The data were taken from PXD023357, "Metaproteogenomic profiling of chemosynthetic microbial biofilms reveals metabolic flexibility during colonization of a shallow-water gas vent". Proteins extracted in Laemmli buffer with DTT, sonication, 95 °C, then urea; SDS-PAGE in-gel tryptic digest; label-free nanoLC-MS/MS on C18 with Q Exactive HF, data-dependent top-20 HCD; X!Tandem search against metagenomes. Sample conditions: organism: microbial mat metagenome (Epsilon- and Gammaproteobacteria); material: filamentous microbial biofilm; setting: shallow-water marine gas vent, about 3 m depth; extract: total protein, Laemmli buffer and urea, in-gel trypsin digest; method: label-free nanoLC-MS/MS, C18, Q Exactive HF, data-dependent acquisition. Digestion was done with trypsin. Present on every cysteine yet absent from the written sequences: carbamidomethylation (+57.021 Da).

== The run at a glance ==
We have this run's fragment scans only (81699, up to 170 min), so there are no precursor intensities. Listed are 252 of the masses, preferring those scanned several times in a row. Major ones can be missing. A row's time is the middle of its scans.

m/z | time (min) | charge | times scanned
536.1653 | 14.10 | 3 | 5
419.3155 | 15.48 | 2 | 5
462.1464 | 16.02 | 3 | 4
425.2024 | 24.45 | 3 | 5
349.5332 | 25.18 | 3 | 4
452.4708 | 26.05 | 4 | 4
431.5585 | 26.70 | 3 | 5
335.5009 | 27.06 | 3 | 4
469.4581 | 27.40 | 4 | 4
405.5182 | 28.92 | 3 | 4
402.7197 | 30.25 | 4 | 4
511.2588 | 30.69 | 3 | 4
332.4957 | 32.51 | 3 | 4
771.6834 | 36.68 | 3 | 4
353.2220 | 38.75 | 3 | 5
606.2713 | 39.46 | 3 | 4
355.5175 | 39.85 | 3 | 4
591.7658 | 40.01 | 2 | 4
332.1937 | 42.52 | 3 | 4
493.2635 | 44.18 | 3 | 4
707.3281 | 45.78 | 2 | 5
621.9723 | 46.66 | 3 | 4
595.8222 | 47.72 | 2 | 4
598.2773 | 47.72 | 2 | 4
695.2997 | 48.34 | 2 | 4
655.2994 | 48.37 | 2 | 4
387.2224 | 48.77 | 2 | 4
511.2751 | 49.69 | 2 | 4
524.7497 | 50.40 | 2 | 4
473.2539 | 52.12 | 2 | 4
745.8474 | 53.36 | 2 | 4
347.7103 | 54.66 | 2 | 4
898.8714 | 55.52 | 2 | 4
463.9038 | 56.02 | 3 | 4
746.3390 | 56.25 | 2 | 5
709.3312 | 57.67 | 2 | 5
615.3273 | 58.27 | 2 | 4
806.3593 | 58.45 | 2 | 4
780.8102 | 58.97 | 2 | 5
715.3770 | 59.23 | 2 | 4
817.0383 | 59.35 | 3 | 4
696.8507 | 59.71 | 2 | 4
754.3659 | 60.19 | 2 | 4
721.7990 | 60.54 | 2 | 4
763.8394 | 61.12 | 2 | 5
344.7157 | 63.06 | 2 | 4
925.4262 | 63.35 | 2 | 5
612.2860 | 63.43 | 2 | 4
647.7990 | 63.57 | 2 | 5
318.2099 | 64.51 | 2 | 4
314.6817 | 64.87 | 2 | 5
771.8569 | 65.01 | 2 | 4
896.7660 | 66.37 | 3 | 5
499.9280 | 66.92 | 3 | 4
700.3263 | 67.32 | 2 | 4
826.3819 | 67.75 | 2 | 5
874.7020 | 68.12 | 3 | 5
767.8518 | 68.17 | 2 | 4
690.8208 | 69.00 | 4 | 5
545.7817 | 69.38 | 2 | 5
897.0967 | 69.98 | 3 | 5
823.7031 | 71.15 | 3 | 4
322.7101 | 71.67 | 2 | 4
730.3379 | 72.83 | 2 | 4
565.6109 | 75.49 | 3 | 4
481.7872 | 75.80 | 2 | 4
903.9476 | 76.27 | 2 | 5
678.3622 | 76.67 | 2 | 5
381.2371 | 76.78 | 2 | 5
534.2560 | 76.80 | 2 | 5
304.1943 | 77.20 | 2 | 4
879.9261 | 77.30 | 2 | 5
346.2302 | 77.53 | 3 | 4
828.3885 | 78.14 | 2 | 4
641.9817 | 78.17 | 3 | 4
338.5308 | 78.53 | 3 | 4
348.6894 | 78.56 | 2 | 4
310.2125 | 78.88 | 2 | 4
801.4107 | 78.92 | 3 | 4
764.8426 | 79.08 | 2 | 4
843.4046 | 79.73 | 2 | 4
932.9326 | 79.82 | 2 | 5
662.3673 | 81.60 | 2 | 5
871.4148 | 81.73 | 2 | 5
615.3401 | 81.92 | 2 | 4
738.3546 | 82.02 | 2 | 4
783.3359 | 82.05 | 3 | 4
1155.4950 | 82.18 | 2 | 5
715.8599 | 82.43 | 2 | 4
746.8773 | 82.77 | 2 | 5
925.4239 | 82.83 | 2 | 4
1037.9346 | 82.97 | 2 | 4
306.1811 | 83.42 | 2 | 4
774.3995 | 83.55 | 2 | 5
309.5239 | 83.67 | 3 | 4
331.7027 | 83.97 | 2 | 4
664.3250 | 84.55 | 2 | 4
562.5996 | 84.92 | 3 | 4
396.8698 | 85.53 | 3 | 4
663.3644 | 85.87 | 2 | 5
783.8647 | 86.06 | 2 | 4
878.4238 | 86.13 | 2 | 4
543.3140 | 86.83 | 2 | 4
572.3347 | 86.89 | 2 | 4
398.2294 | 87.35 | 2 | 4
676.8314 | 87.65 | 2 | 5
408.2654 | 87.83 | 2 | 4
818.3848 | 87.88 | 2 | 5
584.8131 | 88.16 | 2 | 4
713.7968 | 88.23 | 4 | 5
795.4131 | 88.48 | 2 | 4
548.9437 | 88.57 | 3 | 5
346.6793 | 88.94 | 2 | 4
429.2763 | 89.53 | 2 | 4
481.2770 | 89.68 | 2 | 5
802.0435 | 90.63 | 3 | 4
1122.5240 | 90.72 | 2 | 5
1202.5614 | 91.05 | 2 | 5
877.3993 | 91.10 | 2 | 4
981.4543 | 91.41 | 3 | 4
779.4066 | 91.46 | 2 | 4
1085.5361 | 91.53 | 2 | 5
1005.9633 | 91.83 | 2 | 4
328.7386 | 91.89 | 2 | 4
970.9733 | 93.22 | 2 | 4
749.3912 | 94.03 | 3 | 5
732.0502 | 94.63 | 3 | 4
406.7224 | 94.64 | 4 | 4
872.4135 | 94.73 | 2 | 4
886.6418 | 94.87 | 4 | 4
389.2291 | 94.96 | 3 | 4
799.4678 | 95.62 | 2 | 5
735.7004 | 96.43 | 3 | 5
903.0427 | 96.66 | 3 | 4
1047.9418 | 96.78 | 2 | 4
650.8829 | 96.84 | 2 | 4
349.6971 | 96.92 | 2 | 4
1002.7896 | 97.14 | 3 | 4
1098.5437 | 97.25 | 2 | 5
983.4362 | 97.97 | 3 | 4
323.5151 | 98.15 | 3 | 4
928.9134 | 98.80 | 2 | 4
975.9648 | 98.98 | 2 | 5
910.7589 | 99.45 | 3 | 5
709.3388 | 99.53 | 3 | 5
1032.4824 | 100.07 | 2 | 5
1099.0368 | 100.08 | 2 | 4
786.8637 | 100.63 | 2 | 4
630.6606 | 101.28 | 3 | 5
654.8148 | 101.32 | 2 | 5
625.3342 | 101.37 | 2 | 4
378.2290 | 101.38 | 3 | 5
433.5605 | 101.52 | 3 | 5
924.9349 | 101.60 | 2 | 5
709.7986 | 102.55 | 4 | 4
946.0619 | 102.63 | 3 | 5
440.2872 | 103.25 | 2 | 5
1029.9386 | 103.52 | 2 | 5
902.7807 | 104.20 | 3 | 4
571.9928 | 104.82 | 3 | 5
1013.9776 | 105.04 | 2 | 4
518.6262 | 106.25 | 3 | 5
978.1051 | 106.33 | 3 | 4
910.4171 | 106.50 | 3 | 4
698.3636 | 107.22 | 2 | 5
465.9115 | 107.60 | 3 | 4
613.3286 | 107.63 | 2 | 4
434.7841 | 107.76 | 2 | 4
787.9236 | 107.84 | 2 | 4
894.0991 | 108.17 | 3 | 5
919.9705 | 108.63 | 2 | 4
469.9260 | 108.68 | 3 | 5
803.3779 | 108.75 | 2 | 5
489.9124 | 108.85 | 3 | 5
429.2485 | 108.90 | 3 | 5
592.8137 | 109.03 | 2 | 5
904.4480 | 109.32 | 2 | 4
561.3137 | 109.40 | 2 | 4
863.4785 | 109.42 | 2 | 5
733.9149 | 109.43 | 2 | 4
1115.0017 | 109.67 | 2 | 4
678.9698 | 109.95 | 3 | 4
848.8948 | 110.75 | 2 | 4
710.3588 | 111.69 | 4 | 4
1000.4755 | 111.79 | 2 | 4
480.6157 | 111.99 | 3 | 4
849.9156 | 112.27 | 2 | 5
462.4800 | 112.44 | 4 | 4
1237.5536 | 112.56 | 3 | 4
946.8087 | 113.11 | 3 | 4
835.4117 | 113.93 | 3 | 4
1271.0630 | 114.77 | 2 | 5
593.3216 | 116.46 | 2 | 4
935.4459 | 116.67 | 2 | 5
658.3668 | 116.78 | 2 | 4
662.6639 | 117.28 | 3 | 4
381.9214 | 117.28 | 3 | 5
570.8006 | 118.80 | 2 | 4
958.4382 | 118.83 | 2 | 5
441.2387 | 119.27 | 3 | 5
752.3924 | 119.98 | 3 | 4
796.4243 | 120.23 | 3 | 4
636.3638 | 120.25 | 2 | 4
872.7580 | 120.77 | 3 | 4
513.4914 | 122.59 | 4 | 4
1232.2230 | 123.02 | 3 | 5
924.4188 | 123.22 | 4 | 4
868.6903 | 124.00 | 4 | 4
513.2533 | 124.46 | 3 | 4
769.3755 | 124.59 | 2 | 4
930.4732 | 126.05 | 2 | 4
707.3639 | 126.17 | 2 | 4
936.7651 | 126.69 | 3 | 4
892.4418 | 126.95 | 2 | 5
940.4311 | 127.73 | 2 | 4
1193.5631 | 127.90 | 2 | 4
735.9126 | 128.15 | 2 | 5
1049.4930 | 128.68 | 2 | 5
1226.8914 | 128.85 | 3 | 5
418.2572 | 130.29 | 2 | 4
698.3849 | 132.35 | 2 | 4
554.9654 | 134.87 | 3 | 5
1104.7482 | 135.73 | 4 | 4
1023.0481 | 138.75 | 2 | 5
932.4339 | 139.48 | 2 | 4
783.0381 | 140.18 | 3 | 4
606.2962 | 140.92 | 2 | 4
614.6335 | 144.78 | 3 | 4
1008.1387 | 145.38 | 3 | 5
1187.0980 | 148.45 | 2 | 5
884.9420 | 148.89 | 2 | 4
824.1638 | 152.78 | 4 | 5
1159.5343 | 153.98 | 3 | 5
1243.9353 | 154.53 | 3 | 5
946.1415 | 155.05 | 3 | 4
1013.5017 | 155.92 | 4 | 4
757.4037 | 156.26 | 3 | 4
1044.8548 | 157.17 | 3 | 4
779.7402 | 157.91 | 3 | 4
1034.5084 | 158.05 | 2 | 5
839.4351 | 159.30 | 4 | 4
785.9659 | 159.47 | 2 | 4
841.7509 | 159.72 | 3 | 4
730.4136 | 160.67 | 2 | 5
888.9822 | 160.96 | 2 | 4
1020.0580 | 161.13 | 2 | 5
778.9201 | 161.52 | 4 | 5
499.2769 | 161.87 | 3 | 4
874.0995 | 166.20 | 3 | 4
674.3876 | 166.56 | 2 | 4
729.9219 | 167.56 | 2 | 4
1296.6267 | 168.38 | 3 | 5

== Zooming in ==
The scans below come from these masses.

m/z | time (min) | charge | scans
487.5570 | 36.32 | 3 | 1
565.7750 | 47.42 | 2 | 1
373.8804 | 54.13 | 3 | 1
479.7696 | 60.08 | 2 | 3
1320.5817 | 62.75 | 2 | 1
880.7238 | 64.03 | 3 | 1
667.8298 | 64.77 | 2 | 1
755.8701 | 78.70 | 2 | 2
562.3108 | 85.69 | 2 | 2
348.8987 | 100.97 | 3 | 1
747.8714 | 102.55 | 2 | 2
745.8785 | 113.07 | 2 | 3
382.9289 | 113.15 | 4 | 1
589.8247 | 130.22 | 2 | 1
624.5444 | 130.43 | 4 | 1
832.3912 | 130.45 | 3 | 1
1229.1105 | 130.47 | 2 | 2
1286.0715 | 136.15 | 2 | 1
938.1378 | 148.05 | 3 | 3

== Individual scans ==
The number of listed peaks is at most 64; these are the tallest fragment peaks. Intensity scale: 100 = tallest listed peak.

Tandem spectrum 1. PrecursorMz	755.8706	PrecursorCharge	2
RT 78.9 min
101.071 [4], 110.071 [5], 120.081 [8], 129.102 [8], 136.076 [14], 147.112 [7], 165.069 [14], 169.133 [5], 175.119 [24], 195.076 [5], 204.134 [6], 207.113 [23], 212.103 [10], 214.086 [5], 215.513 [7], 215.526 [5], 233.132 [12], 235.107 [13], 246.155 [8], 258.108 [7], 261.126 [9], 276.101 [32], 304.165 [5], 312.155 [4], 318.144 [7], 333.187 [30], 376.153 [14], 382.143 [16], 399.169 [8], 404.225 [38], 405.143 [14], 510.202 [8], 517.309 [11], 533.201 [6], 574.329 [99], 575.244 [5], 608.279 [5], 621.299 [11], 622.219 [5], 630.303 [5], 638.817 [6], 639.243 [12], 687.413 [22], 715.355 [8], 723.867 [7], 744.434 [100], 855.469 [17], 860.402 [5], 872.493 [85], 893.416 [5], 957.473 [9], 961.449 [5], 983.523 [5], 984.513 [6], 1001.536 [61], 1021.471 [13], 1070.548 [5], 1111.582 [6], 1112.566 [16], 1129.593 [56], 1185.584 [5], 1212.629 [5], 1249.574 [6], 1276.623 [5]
Proposed peptides: no confident match

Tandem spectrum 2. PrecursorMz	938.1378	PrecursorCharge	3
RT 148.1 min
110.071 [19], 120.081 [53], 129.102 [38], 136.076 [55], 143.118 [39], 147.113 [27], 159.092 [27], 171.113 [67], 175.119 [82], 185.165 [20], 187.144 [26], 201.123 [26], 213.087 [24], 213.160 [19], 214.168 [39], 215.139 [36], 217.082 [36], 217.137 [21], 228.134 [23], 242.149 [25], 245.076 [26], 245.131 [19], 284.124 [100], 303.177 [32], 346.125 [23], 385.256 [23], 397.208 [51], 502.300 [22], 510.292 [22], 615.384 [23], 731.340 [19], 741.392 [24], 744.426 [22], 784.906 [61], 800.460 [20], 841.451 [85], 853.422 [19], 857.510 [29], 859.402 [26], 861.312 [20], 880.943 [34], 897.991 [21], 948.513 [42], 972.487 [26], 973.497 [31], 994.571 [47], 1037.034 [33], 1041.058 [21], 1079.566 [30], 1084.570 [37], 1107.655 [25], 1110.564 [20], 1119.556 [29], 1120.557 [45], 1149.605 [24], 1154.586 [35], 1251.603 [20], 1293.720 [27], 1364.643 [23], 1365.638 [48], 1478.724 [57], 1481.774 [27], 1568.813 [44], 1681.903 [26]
Proposed peptides:
1. VATDEESGQTIISGMGELHLEILVDR, probability 99%
Explained peaks:
841.45 → y15++
175.12 → y1
171.11 → b2
784.91 → y14++
994.57 → y8
1568.81 → y14
948.51 → y17++
143.12 → a2
1084.57 → y20++
857.51 → y7
1481.77 → y13
1293.72 → y11
1681.90 → y15
1107.66 → y9
741.39 → y13++
615.38 → y5
346.13 → internal-TDE
744.43 → y6
502.30 → y4
1041.06 → y19++
897.99 → y16++
110.07 → imm H

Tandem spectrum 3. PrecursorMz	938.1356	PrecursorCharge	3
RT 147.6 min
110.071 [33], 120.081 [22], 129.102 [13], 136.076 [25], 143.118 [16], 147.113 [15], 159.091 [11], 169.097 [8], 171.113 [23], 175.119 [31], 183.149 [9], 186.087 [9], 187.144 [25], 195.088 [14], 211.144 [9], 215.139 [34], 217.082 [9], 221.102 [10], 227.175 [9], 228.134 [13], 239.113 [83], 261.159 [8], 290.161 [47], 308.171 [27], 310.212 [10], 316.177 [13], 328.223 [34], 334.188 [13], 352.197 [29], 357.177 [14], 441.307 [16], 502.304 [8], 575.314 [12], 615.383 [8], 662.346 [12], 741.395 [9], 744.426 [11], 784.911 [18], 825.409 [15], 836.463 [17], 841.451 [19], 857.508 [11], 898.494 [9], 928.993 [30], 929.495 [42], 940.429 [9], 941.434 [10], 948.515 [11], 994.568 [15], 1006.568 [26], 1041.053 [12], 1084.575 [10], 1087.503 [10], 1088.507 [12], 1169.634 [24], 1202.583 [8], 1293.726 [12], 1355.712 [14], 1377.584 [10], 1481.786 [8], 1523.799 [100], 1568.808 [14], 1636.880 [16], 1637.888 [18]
The same precursor as scan 2 and at about the same time. Recurring here: that scan's y13, y13++, y14, y14++, y15++, y17++, y19++ and y20++.
Proposed peptides:
1. VATDEESGQTIISGMGELHLEILVDR, probability 99%
Explained peaks:
328.22 → internal-TII
110.07 → imm H
175.12 → y1
171.11 → b2
841.45 → y15++
784.91 → y14++
143.12 → a2
994.57 → y8
1568.81 → y14
1041.05 → y19++
1293.73 → y11
948.52 → y17++
857.51 → y7
744.43 → y6
1084.58 → y20++
310.21 → internal-TII-H2O
741.40 → y13++
1481.79 → y13
615.38 → y5
502.30 → y4

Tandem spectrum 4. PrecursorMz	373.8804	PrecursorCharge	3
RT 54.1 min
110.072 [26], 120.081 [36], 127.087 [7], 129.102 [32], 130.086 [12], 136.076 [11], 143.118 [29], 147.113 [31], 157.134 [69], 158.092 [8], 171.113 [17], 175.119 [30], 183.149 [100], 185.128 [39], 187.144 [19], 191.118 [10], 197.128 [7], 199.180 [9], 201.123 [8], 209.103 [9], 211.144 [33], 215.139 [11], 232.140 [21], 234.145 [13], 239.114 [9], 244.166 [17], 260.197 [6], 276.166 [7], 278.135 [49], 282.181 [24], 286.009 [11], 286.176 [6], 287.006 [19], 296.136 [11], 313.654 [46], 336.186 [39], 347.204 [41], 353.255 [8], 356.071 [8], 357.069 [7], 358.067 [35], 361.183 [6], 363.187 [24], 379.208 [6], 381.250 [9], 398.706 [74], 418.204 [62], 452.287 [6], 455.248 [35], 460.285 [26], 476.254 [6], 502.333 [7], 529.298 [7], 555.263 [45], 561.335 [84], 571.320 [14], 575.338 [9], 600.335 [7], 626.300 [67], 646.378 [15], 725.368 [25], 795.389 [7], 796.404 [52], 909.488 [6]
Proposed peptides:
1. LPIAVAHGEGR, probability 99%
Explained peaks:
183.15 → a2
398.71 → y8++
157.13 → internal-IA-CO
626.30 → y6
418.20 → y4
796.40 → y8
278.14 → y5++
313.65 → y6++
555.26 → y5
336.19 → y10+++
185.13 → internal-IA
455.25 → y9++
211.14 → b2
175.12 → y1
143.12 → internal-AV-CO
110.07 → imm H
725.37 → y7
282.18 → internal-PIA
363.19 → y7++
232.14 → y2
171.11 → internal-AV
381.25 → internal-PIAV
209.10 → internal-AH
158.09 → y1-NH3
361.18 → y3
909.49 → y9
452.29 → internal-PIAVA
379.21 → internal-AVAH

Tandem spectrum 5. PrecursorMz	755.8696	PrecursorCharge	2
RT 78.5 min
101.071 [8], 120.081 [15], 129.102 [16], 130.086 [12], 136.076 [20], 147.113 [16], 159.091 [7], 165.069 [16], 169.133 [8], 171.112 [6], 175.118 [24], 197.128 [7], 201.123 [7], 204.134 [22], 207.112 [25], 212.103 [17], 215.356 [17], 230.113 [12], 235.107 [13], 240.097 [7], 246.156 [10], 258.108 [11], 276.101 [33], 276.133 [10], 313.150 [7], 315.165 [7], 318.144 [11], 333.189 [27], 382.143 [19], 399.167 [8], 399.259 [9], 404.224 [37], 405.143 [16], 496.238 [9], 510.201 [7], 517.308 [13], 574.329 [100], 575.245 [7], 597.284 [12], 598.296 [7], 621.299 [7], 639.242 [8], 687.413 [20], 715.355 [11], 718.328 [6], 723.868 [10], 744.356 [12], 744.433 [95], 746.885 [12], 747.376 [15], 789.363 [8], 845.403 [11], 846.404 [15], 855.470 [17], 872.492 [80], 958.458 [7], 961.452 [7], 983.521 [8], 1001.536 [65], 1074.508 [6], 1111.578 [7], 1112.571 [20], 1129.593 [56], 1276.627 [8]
Proposed peptides: unassigned

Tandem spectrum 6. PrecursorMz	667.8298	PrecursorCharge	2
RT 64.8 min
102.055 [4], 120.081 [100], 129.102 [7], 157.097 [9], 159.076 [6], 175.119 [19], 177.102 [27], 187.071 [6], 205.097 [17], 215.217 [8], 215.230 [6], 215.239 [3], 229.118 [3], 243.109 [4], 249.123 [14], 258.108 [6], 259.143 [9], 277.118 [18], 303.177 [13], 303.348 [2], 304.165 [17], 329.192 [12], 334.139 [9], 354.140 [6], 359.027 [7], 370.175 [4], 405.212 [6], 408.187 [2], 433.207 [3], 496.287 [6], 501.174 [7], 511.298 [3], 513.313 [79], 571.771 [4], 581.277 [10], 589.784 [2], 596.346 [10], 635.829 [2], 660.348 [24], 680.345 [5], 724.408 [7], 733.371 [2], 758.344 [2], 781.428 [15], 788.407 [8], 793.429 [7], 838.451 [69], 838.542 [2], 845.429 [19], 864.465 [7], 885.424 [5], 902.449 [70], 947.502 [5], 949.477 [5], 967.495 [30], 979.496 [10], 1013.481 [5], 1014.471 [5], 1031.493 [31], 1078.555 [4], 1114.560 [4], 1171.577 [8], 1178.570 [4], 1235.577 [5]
Proposed peptides:
1. VGFEGGQM(ox)PLQR, probability 99%
Explained peaks:
120.08 → imm F
513.31 → y4
902.45 → y8
838.45 → y8-CH4SO
1031.49 → y9
967.50 → y9-CH4SO
177.10 → internal-GF-CO
660.35 → y5
845.43 → y7
175.12 → y1
277.12 → internal-FE
205.10 → internal-GF
304.17 → b3
781.43 → y7-CH4SO
249.12 → internal-FE-CO
303.18 → y2
596.35 → y5-CH4SO
334.14 → internal-GFE
157.10 → b2
788.41 → y6
1171.58 → y11-CH4SO
129.10 → a2
724.41 → y6-CH4SO
405.21 → a4
496.29 → y4-NH3
159.08 → internal-EG-CO
187.07 → internal-EG
1013.48 → y9-H2O
1014.47 → b10-H2O
1235.58 → y11
885.42 → y8-NH3
243.11 → internal-GGQ
1114.56 → y10-CH4SO
102.06 → imm E
1178.57 → y10
433.21 → b4
758.34 → b8-CH4SO
635.83 → parent-CH4SO++
589.78 → y10++

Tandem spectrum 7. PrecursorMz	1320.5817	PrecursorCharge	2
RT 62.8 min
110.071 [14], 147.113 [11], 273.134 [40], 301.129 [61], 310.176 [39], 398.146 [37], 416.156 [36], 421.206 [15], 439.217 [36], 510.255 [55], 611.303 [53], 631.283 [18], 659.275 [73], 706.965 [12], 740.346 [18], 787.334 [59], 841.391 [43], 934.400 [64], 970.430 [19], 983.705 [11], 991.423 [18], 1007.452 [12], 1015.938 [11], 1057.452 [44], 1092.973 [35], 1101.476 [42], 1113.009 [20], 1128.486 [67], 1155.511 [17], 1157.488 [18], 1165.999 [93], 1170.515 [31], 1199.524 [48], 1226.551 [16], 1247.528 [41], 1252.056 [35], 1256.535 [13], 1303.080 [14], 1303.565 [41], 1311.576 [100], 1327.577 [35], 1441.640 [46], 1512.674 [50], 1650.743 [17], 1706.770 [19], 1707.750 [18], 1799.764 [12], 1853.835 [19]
Proposed peptides:
1. HYDSGVQFGHAGASANAESE(me)TAEYK, probability 70%
2. HYDSGVQFGHAGASANAE(me)SETAEYK, probability 5%
Explained peaks, taking the likeliest candidate:
1311.58 → parent-H2O++
1166.00 → b23++
659.28 → b6
1128.49 → b10
934.40 → b8
301.13 → b2
787.33 → b7
510.26 → y4
611.30 → y5
1512.67 → y15
1199.52 → b11
1441.64 → y14
1057.45 → b21-NH3++
841.39 → y7
1101.48 → b22++
1247.53 → b24++
273.13 → a2
310.18 → y2
398.15 → b3-H2O
416.16 → b3
439.22 → y3
1327.58 → b13
1092.97 → b22-NH3++
1252.06 → y24++
1170.52 → y23++
1113.01 → y22++
970.43 → y8
1706.77 → y17
1853.84 → y18
631.28 → a6
1157.49 → b23-NH3++
991.42 → b9
1155.51 → y10
1226.55 → y11
421.21 → y3-H2O
110.07 → imm H
1256.54 → b12
1799.76 → b18
147.11 → y1

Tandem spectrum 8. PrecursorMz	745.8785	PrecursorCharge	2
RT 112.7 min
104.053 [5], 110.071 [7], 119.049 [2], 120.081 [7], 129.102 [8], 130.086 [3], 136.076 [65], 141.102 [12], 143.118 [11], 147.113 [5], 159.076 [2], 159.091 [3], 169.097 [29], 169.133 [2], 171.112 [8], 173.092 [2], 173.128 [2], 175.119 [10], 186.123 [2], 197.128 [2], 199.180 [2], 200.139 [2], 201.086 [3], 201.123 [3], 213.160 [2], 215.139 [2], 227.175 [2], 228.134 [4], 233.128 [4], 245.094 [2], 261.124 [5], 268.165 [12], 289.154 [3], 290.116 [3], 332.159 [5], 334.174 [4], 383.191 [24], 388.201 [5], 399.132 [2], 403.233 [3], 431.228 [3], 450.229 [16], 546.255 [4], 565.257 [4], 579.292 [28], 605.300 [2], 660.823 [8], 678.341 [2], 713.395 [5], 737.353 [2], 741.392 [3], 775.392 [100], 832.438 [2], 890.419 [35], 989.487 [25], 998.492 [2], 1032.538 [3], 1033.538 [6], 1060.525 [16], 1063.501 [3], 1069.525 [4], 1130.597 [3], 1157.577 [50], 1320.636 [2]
Proposed peptides:
1. GIYPAVDPLDSTSR, probability 99%
Explained peaks:
775.39 → y7
136.08 → imm Y
1157.58 → y11
890.42 → y8
169.10 → internal-PA
579.29 → y11++
989.49 → y9
383.19 → internal-PAVD
1060.53 → y10
450.23 → y4
268.17 → internal-PAV
141.10 → internal-PA-CO
143.12 → a2
175.12 → y1
171.11 → b2
660.82 → y12++
261.12 → internal-YP
332.16 → internal-YPA
388.20 → y7++
565.26 → y5
334.17 → b3
233.13 → internal-YP-CO
403.23 → a4
431.23 → b4
678.34 → y6
1320.64 → y12

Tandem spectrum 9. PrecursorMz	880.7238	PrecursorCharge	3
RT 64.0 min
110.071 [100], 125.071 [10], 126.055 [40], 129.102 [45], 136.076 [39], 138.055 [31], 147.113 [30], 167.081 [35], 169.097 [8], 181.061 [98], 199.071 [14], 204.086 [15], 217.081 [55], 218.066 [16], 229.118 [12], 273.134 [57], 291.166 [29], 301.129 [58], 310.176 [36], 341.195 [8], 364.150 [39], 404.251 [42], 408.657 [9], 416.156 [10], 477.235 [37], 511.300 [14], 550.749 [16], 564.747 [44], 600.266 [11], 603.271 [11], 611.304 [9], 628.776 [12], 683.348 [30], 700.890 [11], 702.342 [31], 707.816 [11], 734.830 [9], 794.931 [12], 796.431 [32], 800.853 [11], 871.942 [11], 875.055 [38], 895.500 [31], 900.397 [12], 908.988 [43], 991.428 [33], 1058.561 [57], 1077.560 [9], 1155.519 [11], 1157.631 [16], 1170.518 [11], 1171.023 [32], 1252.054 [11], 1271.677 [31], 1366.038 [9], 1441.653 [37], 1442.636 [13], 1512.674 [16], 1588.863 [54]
Proposed peptides:
1. HYDSGVQFGHAGASANAESE(me)TAEYK, probability 50%
2. HYDSGVQFGHAGASANAE(me)SETAEYK, probability 30%
3. HYDSGVQFGHAGASANAESETAE(me)YK, probability 5%
Explained peaks, taking the likeliest candidate:
110.07 → imm H
301.13 → b2
273.13 → a2
129.10 → y1-H2O
564.75 → b10++
364.15 → internal-AEY
136.08 → imm Y
875.06 → parent-NH3+++
1441.65 → y14
310.18 → y2
991.43 → b9
147.11 → y1
1512.67 → y15
900.40 → b18++
628.78 → b12++
707.82 → b14++
1170.52 → y23++
600.27 → b11++
1155.52 → y10
1252.05 → y24++
416.16 → b3
611.30 → y5

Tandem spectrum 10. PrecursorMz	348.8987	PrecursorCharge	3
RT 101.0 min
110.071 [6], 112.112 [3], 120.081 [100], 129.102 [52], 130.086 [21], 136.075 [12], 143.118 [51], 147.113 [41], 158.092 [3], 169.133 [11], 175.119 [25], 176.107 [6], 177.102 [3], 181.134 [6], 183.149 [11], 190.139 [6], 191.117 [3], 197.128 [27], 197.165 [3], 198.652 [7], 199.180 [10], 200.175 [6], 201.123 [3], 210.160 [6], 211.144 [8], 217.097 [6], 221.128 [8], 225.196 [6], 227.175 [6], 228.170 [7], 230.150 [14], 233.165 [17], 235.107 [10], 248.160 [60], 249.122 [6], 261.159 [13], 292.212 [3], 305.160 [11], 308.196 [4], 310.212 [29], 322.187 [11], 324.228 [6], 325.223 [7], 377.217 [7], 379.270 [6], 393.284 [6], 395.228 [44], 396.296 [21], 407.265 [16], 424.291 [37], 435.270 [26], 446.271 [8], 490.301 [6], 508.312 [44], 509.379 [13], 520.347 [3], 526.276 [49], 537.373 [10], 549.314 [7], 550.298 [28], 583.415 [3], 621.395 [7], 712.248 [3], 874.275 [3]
Proposed peptides:
1. KVPVILFTK, probability 99%
Explained peaks:
120.08 → imm F
248.16 → y2
129.10 → y1-H2O
508.31 → y4
395.23 → y3
147.11 → y1
424.29 → b4
310.21 → internal-PVI
197.13 → internal-VP
396.30 → a4
130.09 → y1-NH3
233.17 → internal-LF-CO
407.27 → b4-NH3
230.15 → y2-H2O
509.38 → a5
261.16 → internal-LF
169.13 → internal-VP-CO
537.37 → b5
199.18 → internal-IL-CO
211.14 → b2-NH3
221.13 → internal-FT-CO
377.22 → y3-H2O
325.22 → b3
228.17 → b2
621.40 → y5
200.18 → a2
490.30 → y4-H2O
210.16 → b2-H2O
227.18 → internal-IL
249.12 → internal-FT
308.20 → b3-NH3
520.35 → b5-NH3

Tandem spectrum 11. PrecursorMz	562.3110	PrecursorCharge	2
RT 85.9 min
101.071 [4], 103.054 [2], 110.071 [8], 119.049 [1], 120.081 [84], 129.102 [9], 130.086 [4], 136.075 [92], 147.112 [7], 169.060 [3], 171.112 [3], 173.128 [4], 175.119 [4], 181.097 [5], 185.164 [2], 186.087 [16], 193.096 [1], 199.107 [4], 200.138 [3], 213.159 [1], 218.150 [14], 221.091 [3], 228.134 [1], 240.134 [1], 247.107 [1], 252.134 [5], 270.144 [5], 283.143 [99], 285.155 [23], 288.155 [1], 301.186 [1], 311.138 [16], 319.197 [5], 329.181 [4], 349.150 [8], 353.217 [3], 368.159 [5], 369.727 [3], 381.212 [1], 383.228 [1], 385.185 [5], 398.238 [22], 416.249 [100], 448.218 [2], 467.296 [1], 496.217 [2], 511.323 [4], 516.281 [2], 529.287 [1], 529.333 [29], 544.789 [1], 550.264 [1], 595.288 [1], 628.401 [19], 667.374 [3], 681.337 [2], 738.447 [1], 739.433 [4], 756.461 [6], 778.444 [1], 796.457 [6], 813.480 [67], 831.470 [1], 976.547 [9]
Proposed peptides:
1. FYGQVLPTAK, probability 99%
Explained peaks:
416.25 → y4
283.14 → a2
136.08 → imm Y
120.08 → imm F
813.48 → y8
529.33 → y5
285.16 → internal-GQV
398.24 → y4-H2O
628.40 → y6
311.14 → b2
186.09 → internal-GQ
218.15 → y2
129.10 → y1-H2O
976.55 → y9
349.15 → internal-YGQ
147.11 → y1
796.46 → y8-NH3
756.46 → y7
270.14 → internal-PTA
319.20 → y3
368.16 → b3
252.13 → internal-PTA-H2O
181.10 → internal-PT-H2O
130.09 → y1-NH3
101.07 → imm Q
199.11 → internal-PT
511.32 → y5-H2O
739.43 → y7-NH3
221.09 → internal-YG
369.73 → y7-H2O++
200.14 → y2-H2O
171.11 → internal-PT-CO
185.16 → internal-VL-CO
448.22 → internal-YGQV
496.22 → b4
383.23 → internal-LPTA
595.29 → b5
301.19 → y3-H2O
193.10 → internal-YG-CO
228.13 → internal-QV
738.45 → y7-H2O
213.16 → internal-VL

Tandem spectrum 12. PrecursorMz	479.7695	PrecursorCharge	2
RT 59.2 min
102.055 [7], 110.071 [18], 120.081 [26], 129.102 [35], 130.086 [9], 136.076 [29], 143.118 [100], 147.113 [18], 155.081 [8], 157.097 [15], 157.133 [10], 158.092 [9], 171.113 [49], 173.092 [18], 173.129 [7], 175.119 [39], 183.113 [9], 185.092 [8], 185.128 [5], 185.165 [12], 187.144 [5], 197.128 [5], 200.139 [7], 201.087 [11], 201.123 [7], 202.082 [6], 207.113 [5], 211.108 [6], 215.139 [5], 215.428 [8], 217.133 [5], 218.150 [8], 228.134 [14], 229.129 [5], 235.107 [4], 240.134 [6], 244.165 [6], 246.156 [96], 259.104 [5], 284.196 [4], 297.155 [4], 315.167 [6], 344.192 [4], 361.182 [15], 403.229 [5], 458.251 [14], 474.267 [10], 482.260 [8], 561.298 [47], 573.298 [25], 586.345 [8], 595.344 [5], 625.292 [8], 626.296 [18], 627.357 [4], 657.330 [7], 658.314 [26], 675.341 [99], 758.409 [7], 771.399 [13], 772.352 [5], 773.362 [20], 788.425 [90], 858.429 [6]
Proposed peptides:
1. AVINSLDAR, probability 99%
Explained peaks:
143.12 → a2
675.34 → y6
246.16 → y2
788.43 → y7
171.11 → b2
561.30 → y5
175.12 → y1
658.31 → y6-NH3
361.18 → y3
228.13 → internal-IN
771.40 → y7-NH3
474.27 → y4
158.09 → y1-NH3
183.11 → internal-SL-H2O
200.14 → internal-IN-CO
201.12 → internal-SL
657.33 → y6-H2O
173.13 → internal-SL-CO
315.17 → internal-INS
202.08 → internal-NS
229.13 → y2-NH3
284.20 → b3
297.16 → internal-INS-H2O

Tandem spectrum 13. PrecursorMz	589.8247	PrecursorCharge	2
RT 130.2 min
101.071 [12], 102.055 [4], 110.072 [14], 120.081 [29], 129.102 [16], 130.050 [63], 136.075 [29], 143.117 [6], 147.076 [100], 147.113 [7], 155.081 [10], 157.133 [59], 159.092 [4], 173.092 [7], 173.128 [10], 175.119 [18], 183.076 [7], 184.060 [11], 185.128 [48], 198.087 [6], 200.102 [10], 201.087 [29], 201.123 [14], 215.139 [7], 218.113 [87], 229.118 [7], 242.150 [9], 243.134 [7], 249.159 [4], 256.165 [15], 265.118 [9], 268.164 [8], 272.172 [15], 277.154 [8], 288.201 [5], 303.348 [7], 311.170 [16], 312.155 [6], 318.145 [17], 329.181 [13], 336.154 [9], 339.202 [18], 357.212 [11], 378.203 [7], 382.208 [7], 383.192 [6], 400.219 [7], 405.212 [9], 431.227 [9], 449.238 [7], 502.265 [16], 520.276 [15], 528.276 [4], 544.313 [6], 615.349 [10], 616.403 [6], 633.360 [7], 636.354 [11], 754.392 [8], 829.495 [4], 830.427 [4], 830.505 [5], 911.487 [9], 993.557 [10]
Proposed peptides:
1. ALTAYIQSIAQ, probability 95%
Explained peaks:
147.08 → y1
218.11 → y2
130.05 → y1-NH3
157.13 → a2
185.13 → b2
201.09 → y2-NH3
136.08 → imm Y
339.20 → b4-H2O
318.15 → internal-TAY-H2O
311.17 → internal-IQS-H2O
502.27 → b5-H2O
520.28 → b5
201.12 → internal-SI
329.18 → internal-IQS
101.07 → imm Q
357.21 → b4
200.10 → y2-H2O
173.13 → internal-SI-CO
155.08 → internal-TA-H2O
615.35 → b6-H2O
336.15 → internal-TAY
242.15 → internal-IQ
405.21 → internal-YIQ
277.15 → internal-YI
268.16 → b3-H2O
400.22 → y4-H2O
633.36 → b6
449.24 → internal-LTAY
215.14 → internal-LT
173.09 → internal-TA
249.16 → internal-YI-CO
528.28 → y5-H2O

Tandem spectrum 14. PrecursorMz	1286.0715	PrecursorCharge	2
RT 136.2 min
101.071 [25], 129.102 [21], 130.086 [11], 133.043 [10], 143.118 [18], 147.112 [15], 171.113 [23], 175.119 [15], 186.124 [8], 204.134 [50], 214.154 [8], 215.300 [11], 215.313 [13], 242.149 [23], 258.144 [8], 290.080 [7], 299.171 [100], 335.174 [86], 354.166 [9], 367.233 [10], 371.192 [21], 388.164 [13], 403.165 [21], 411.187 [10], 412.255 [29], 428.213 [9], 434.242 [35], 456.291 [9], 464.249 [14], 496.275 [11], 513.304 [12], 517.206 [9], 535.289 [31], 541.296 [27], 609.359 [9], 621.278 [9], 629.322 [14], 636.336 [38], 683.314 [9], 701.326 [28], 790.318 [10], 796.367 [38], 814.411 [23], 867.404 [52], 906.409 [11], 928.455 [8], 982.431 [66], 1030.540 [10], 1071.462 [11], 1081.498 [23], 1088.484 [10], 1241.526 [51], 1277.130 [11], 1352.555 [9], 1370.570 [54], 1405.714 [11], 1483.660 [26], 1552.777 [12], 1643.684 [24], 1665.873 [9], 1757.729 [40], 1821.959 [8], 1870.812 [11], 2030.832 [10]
Proposed peptides:
1. GLQLECINCLECVDACTTVMGK, probability 99%
Explained peaks:
299.17 → b3
335.17 → y3
982.43 → y9
1370.57 → y12
867.40 → y8
1241.53 → y11
204.13 → y2
1757.73 → y15
796.37 → y7
636.34 → y6
434.24 → y4
535.29 → y5
412.26 → b4
701.33 → b6
541.30 → b5
1483.66 → y13
101.07 → imm Q
1643.68 → y14
171.11 → b2
1081.50 → y10
242.15 → internal-LQ
814.41 → b7
403.17 → internal-LEC
129.10 → y1-H2O
371.19 → internal-QLE
143.12 → a2
147.11 → y1
388.16 → internal-CIN
513.30 → a5
1870.81 → y16
1071.46 → b9-NH3
130.09 → y1-NH3
133.04 → imm C(cam)
2030.83 → y17
1088.48 → b9
517.21 → internal-ECIN
683.31 → b6-H2O
1352.56 → y12-H2O
186.12 → y2-H2O
928.46 → b8
214.15 → internal-LQ-CO
290.08 → internal-EC

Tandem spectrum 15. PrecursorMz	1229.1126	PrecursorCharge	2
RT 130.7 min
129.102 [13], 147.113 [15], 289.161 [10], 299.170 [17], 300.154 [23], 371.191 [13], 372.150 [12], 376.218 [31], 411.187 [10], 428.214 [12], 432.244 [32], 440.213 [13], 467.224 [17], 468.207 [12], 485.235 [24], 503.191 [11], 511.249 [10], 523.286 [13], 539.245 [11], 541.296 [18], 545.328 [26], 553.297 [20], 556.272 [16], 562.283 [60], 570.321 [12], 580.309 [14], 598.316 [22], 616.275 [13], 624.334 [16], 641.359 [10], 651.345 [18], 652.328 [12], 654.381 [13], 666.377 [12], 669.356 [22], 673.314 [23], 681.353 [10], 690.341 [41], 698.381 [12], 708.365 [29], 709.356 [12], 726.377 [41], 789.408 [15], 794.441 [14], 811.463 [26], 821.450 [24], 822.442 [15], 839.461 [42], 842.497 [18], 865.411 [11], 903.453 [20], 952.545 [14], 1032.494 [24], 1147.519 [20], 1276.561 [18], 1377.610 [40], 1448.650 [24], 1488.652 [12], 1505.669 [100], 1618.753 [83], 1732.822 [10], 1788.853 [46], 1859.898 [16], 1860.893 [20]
Proposed peptides:
1. LGQGELAGILGATEDENVQGETQK, probability 98%
Explained peaks:
1505.67 → y14
1618.75 → y15
562.28 → y5
1788.85 → y17
839.46 → b9
690.34 → y6
726.38 → b8
1377.61 → y12
376.22 → y3
708.37 → b8-H2O
811.46 → a9
1448.65 → y13
1032.49 → y9
821.45 → b9-H2O
485.24 → b5
673.31 → y6-NH3
300.15 → internal-GEL
669.36 → b7
598.32 → b6
1147.52 → y10
1860.89 → y18 isotope
903.45 → y8
651.35 → b7-H2O
1276.56 → y11
299.17 → b3
467.22 → b5-H2O
1859.90 → y18
789.41 → y7
822.44 → b9-NH3
147.11 → y1
580.31 → b6-H2O
952.55 → b10
129.10 → y1-H2O
371.19 → internal-GELA
1488.65 → y14-NH3
698.38 → a8
652.33 → b7-NH3
570.32 → a6
709.36 → b8-NH3
372.15 → internal-GQGE
428.21 → internal-QGEL
468.21 → b5-NH3
641.36 → a7

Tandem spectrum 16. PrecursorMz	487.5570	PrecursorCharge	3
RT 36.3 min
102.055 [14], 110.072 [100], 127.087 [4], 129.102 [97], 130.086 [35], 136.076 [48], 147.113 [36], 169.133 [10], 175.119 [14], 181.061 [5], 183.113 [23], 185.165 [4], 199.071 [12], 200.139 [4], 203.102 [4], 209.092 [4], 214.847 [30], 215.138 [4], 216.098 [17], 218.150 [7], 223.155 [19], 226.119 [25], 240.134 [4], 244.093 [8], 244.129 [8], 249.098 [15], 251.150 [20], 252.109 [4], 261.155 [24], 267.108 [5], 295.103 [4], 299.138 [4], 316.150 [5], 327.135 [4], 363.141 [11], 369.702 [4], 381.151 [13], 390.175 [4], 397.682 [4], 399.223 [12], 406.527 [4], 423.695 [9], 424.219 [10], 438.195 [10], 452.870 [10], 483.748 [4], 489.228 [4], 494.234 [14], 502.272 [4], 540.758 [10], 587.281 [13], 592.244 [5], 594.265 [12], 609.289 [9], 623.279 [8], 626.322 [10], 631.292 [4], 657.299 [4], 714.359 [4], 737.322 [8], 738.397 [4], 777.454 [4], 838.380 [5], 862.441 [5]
Proposed peptides:
1. NEHIENHYYNK, probability 50%
2. NEHLENHYYNK, probability 50%
Explained peaks, taking the likeliest candidate:
110.07 → imm H
129.10 → y1-H2O
136.08 → imm Y
147.11 → y1
130.09 → y1-NH3
261.16 → y2
251.15 → internal-HI
223.16 → internal-HI-CO
216.10 → a2
249.10 → internal-EH-H2O
102.06 → imm E
494.23 → b4
587.28 → y4
381.15 → b3
363.14 → b3-H2O
424.22 → y3
540.76 → y8++
609.29 → y9++
244.13 → y2-NH3
623.28 → b5
737.32 → b6
244.09 → b2
592.24 → b9-NH3++
838.38 → y6
267.11 → internal-EH
327.14 → internal-YY
252.11 → internal-NH
406.53 → y9+++
299.14 → internal-YY-CO

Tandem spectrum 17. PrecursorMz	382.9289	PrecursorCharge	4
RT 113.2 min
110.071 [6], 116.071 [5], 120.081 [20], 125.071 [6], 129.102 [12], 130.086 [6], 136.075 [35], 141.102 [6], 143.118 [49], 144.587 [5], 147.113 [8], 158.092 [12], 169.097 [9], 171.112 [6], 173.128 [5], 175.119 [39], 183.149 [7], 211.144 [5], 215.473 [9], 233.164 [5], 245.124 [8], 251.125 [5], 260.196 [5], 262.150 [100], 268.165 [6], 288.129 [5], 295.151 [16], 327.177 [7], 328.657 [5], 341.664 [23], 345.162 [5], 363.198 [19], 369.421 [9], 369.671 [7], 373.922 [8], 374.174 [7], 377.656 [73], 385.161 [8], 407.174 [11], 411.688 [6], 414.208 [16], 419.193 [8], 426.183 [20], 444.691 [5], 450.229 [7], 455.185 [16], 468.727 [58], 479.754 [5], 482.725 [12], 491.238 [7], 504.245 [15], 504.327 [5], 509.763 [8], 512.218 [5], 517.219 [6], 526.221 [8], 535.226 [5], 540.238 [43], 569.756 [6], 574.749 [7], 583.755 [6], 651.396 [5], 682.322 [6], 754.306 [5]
Proposed peptides:
1. GIYPAVDPLDSTSR with a calcium ion in place of two protons (+37.947 Da); the site is not settled, probability 40%
Explained peaks:
262.15 → y2
143.12 → a2
175.12 → y1
136.08 → imm Y
363.20 → y3
158.09 → y1-NH3
245.12 → y2-NH3
450.23 → y4
171.11 → b2
268.17 → internal-PAV
754.31 → b7

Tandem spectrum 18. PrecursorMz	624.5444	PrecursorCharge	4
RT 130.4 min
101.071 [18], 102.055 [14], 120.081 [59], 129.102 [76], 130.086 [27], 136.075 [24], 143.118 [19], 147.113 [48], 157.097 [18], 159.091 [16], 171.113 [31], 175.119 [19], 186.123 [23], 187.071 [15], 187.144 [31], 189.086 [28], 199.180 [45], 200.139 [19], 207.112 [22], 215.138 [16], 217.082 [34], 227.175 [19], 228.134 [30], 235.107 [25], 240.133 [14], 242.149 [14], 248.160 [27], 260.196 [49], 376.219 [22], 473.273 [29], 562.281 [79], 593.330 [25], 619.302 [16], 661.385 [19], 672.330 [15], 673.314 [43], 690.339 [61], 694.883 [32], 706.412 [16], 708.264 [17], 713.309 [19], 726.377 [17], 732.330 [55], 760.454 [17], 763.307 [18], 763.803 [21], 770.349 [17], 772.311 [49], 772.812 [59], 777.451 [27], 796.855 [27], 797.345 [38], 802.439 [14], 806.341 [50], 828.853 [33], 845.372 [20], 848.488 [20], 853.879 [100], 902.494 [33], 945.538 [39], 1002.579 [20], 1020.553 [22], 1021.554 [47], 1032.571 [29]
Proposed peptides:
1. LGQGELAGILGATEDENVQGETQK with a calcium ion in place of two protons (+37.947 Da); the site is not settled, probability 40%
Explained peaks:
562.28 → y5
129.10 → y1-H2O
690.34 → y6
772.81 → y14++ isotope
772.31 → y14++
147.11 → y1
673.31 → y6-NH3
828.85 → y15++
171.11 → b2
130.09 → y1-NH3
376.22 → y3
763.80 → y14-NH3++
143.12 → a2
101.07 → imm Q
763.31 → y14-H2O++
726.38 → b8
672.33 → y6-H2O
242.15 → internal-LAG
102.06 → imm E

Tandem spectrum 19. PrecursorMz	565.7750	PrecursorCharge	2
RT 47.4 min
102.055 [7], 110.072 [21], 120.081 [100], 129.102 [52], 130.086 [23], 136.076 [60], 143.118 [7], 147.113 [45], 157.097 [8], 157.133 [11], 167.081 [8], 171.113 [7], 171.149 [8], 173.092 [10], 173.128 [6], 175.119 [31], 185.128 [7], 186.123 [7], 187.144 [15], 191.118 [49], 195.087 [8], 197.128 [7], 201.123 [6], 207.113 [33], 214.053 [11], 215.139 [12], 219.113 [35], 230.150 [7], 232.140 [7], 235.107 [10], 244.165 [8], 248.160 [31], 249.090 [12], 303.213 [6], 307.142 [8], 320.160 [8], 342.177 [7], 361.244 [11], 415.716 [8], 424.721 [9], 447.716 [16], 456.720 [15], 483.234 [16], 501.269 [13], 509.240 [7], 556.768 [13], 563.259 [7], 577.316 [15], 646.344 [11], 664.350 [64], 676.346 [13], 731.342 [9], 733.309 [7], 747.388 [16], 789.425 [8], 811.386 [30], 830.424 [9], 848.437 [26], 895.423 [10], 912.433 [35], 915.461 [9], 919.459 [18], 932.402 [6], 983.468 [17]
Proposed peptides:
1. FATM(ox)SSEITK, probability 99%
Explained peaks:
120.08 → imm F
664.35 → y6
129.10 → y1-H2O
191.12 → a2
147.11 → y1
912.43 → y8
219.11 → b2
248.16 → y2
811.39 → y7
848.44 → y8-CH4SO
130.09 → y1-NH3
983.47 → y9
747.39 → y7-CH4SO
483.23 → y9-H2O++
447.72 → y8-H2O++
187.14 → internal-IT-CO
456.72 → y8++
577.32 → y5
556.77 → parent-H2O++
215.14 → internal-IT
249.09 → internal-TM(ox)
361.24 → y3
646.34 → y6-H2O
173.09 → internal-AT
424.72 → y8-CH4SO++
320.16 → b3
197.13 → internal-IT-H2O
230.15 → y2-H2O
102.06 → imm E

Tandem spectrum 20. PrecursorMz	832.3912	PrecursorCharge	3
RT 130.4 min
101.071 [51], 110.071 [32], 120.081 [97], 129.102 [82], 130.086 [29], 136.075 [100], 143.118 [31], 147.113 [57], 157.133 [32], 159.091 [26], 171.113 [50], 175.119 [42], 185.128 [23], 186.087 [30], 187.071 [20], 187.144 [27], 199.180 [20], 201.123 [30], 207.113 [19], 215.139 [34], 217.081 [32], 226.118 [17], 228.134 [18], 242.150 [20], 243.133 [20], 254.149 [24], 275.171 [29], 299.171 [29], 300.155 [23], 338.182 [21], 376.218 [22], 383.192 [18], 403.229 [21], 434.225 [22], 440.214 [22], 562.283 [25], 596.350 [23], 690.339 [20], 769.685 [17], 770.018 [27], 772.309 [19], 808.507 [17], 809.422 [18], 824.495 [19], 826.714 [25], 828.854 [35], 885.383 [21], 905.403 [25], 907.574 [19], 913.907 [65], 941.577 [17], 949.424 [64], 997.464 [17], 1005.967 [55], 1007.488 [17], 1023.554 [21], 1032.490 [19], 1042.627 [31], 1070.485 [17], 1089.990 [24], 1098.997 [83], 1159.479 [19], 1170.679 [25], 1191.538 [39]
Against scan 15, the neutral mass is about 37.94 Da heavier. Recurring here: scan 15's b3, y1, y3, y5, y6 and y9.
Proposed peptides:
1. LGQGELAGILGATEDENVQGETQK plus a calcium ion in place of two protons (+37.947 Da), site not determined, probability 90%
Explained peaks:
1099.00 → y21++
129.10 → y1-H2O
913.91 → y17++
949.42 → y18++
147.11 → y1
1005.97 → y19++
101.07 → imm Q
171.11 → b2
1191.54 → y23++
828.85 → y15++
215.14 → internal-EL-CO
157.13 → internal-LA-CO
143.12 → a2
186.09 → internal-GQ
275.17 → y2
299.17 → b3
130.09 → y1-NH3
562.28 → y5
826.71 → parent-NH3+++
1089.99 → y21-H2O++
185.13 → internal-LA
300.16 → internal-GEL
376.22 → y3
338.18 → b4-H2O
690.34 → y6
187.07 → internal-GE
243.13 → internal-EL
242.15 → internal-LAG
1032.49 → y9
772.31 → y14++
228.13 → internal-VQ
1070.49 → y20++

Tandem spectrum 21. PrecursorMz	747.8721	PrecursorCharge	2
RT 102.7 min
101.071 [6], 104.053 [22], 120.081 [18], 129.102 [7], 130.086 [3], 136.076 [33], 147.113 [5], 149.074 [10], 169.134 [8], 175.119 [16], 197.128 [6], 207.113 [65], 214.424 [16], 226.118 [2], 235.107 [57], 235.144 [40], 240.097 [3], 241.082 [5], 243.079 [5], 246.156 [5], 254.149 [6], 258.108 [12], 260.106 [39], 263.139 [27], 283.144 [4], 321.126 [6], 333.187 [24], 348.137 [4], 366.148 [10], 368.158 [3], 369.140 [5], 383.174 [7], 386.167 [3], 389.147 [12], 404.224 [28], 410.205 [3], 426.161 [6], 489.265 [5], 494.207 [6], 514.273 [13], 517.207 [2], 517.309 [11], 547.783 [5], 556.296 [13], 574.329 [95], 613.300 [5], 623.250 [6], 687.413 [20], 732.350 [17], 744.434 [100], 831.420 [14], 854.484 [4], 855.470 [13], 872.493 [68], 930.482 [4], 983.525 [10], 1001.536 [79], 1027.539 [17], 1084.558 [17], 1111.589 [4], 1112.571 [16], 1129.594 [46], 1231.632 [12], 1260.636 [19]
Proposed peptides: unidentified

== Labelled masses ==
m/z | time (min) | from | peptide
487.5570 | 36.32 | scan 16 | NEHIENHYYNK (I or L uncertain)
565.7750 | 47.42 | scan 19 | FATM(ox)SSEITK
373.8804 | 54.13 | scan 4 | LPIAVAHGEGR
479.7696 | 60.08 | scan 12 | AVINSLDAR
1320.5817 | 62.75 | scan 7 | HYDSGVQFGHAGASANAESE(me)TAEYK (uncertain)
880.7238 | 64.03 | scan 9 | HYDSGVQFGHAGASANAESE(me)TAEYK (site uncertain)
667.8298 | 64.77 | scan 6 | VGFEGGQM(ox)PLQR
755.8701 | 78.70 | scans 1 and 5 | unknown
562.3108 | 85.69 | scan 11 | FYGQVLPTAK
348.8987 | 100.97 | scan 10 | KVPVILFTK
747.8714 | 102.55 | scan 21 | unknown
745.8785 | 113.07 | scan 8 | GIYPAVDPLDSTSR
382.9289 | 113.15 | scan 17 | GIYPAVDPLDSTSR and a calcium ion in place of two protons (+37.947 Da), position not fixed by the fragments (only a guess)
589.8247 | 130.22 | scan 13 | ALTAYIQSIAQ
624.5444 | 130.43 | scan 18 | LGQGELAGILGATEDENVQGETQK plus a calcium ion in place of two protons (+37.947 Da), site not determined (only a guess)
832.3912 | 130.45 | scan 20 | LGQGELAGILGATEDENVQGETQK with a calcium ion in place of two protons (+37.947 Da) (unlocalised)
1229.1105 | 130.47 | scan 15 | LGQGELAGILGATEDENVQGETQK
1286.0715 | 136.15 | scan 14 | GLQLECINCLECVDACTTVMGK
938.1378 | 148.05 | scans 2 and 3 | VATDEESGQTIISGMGELHLEILVDR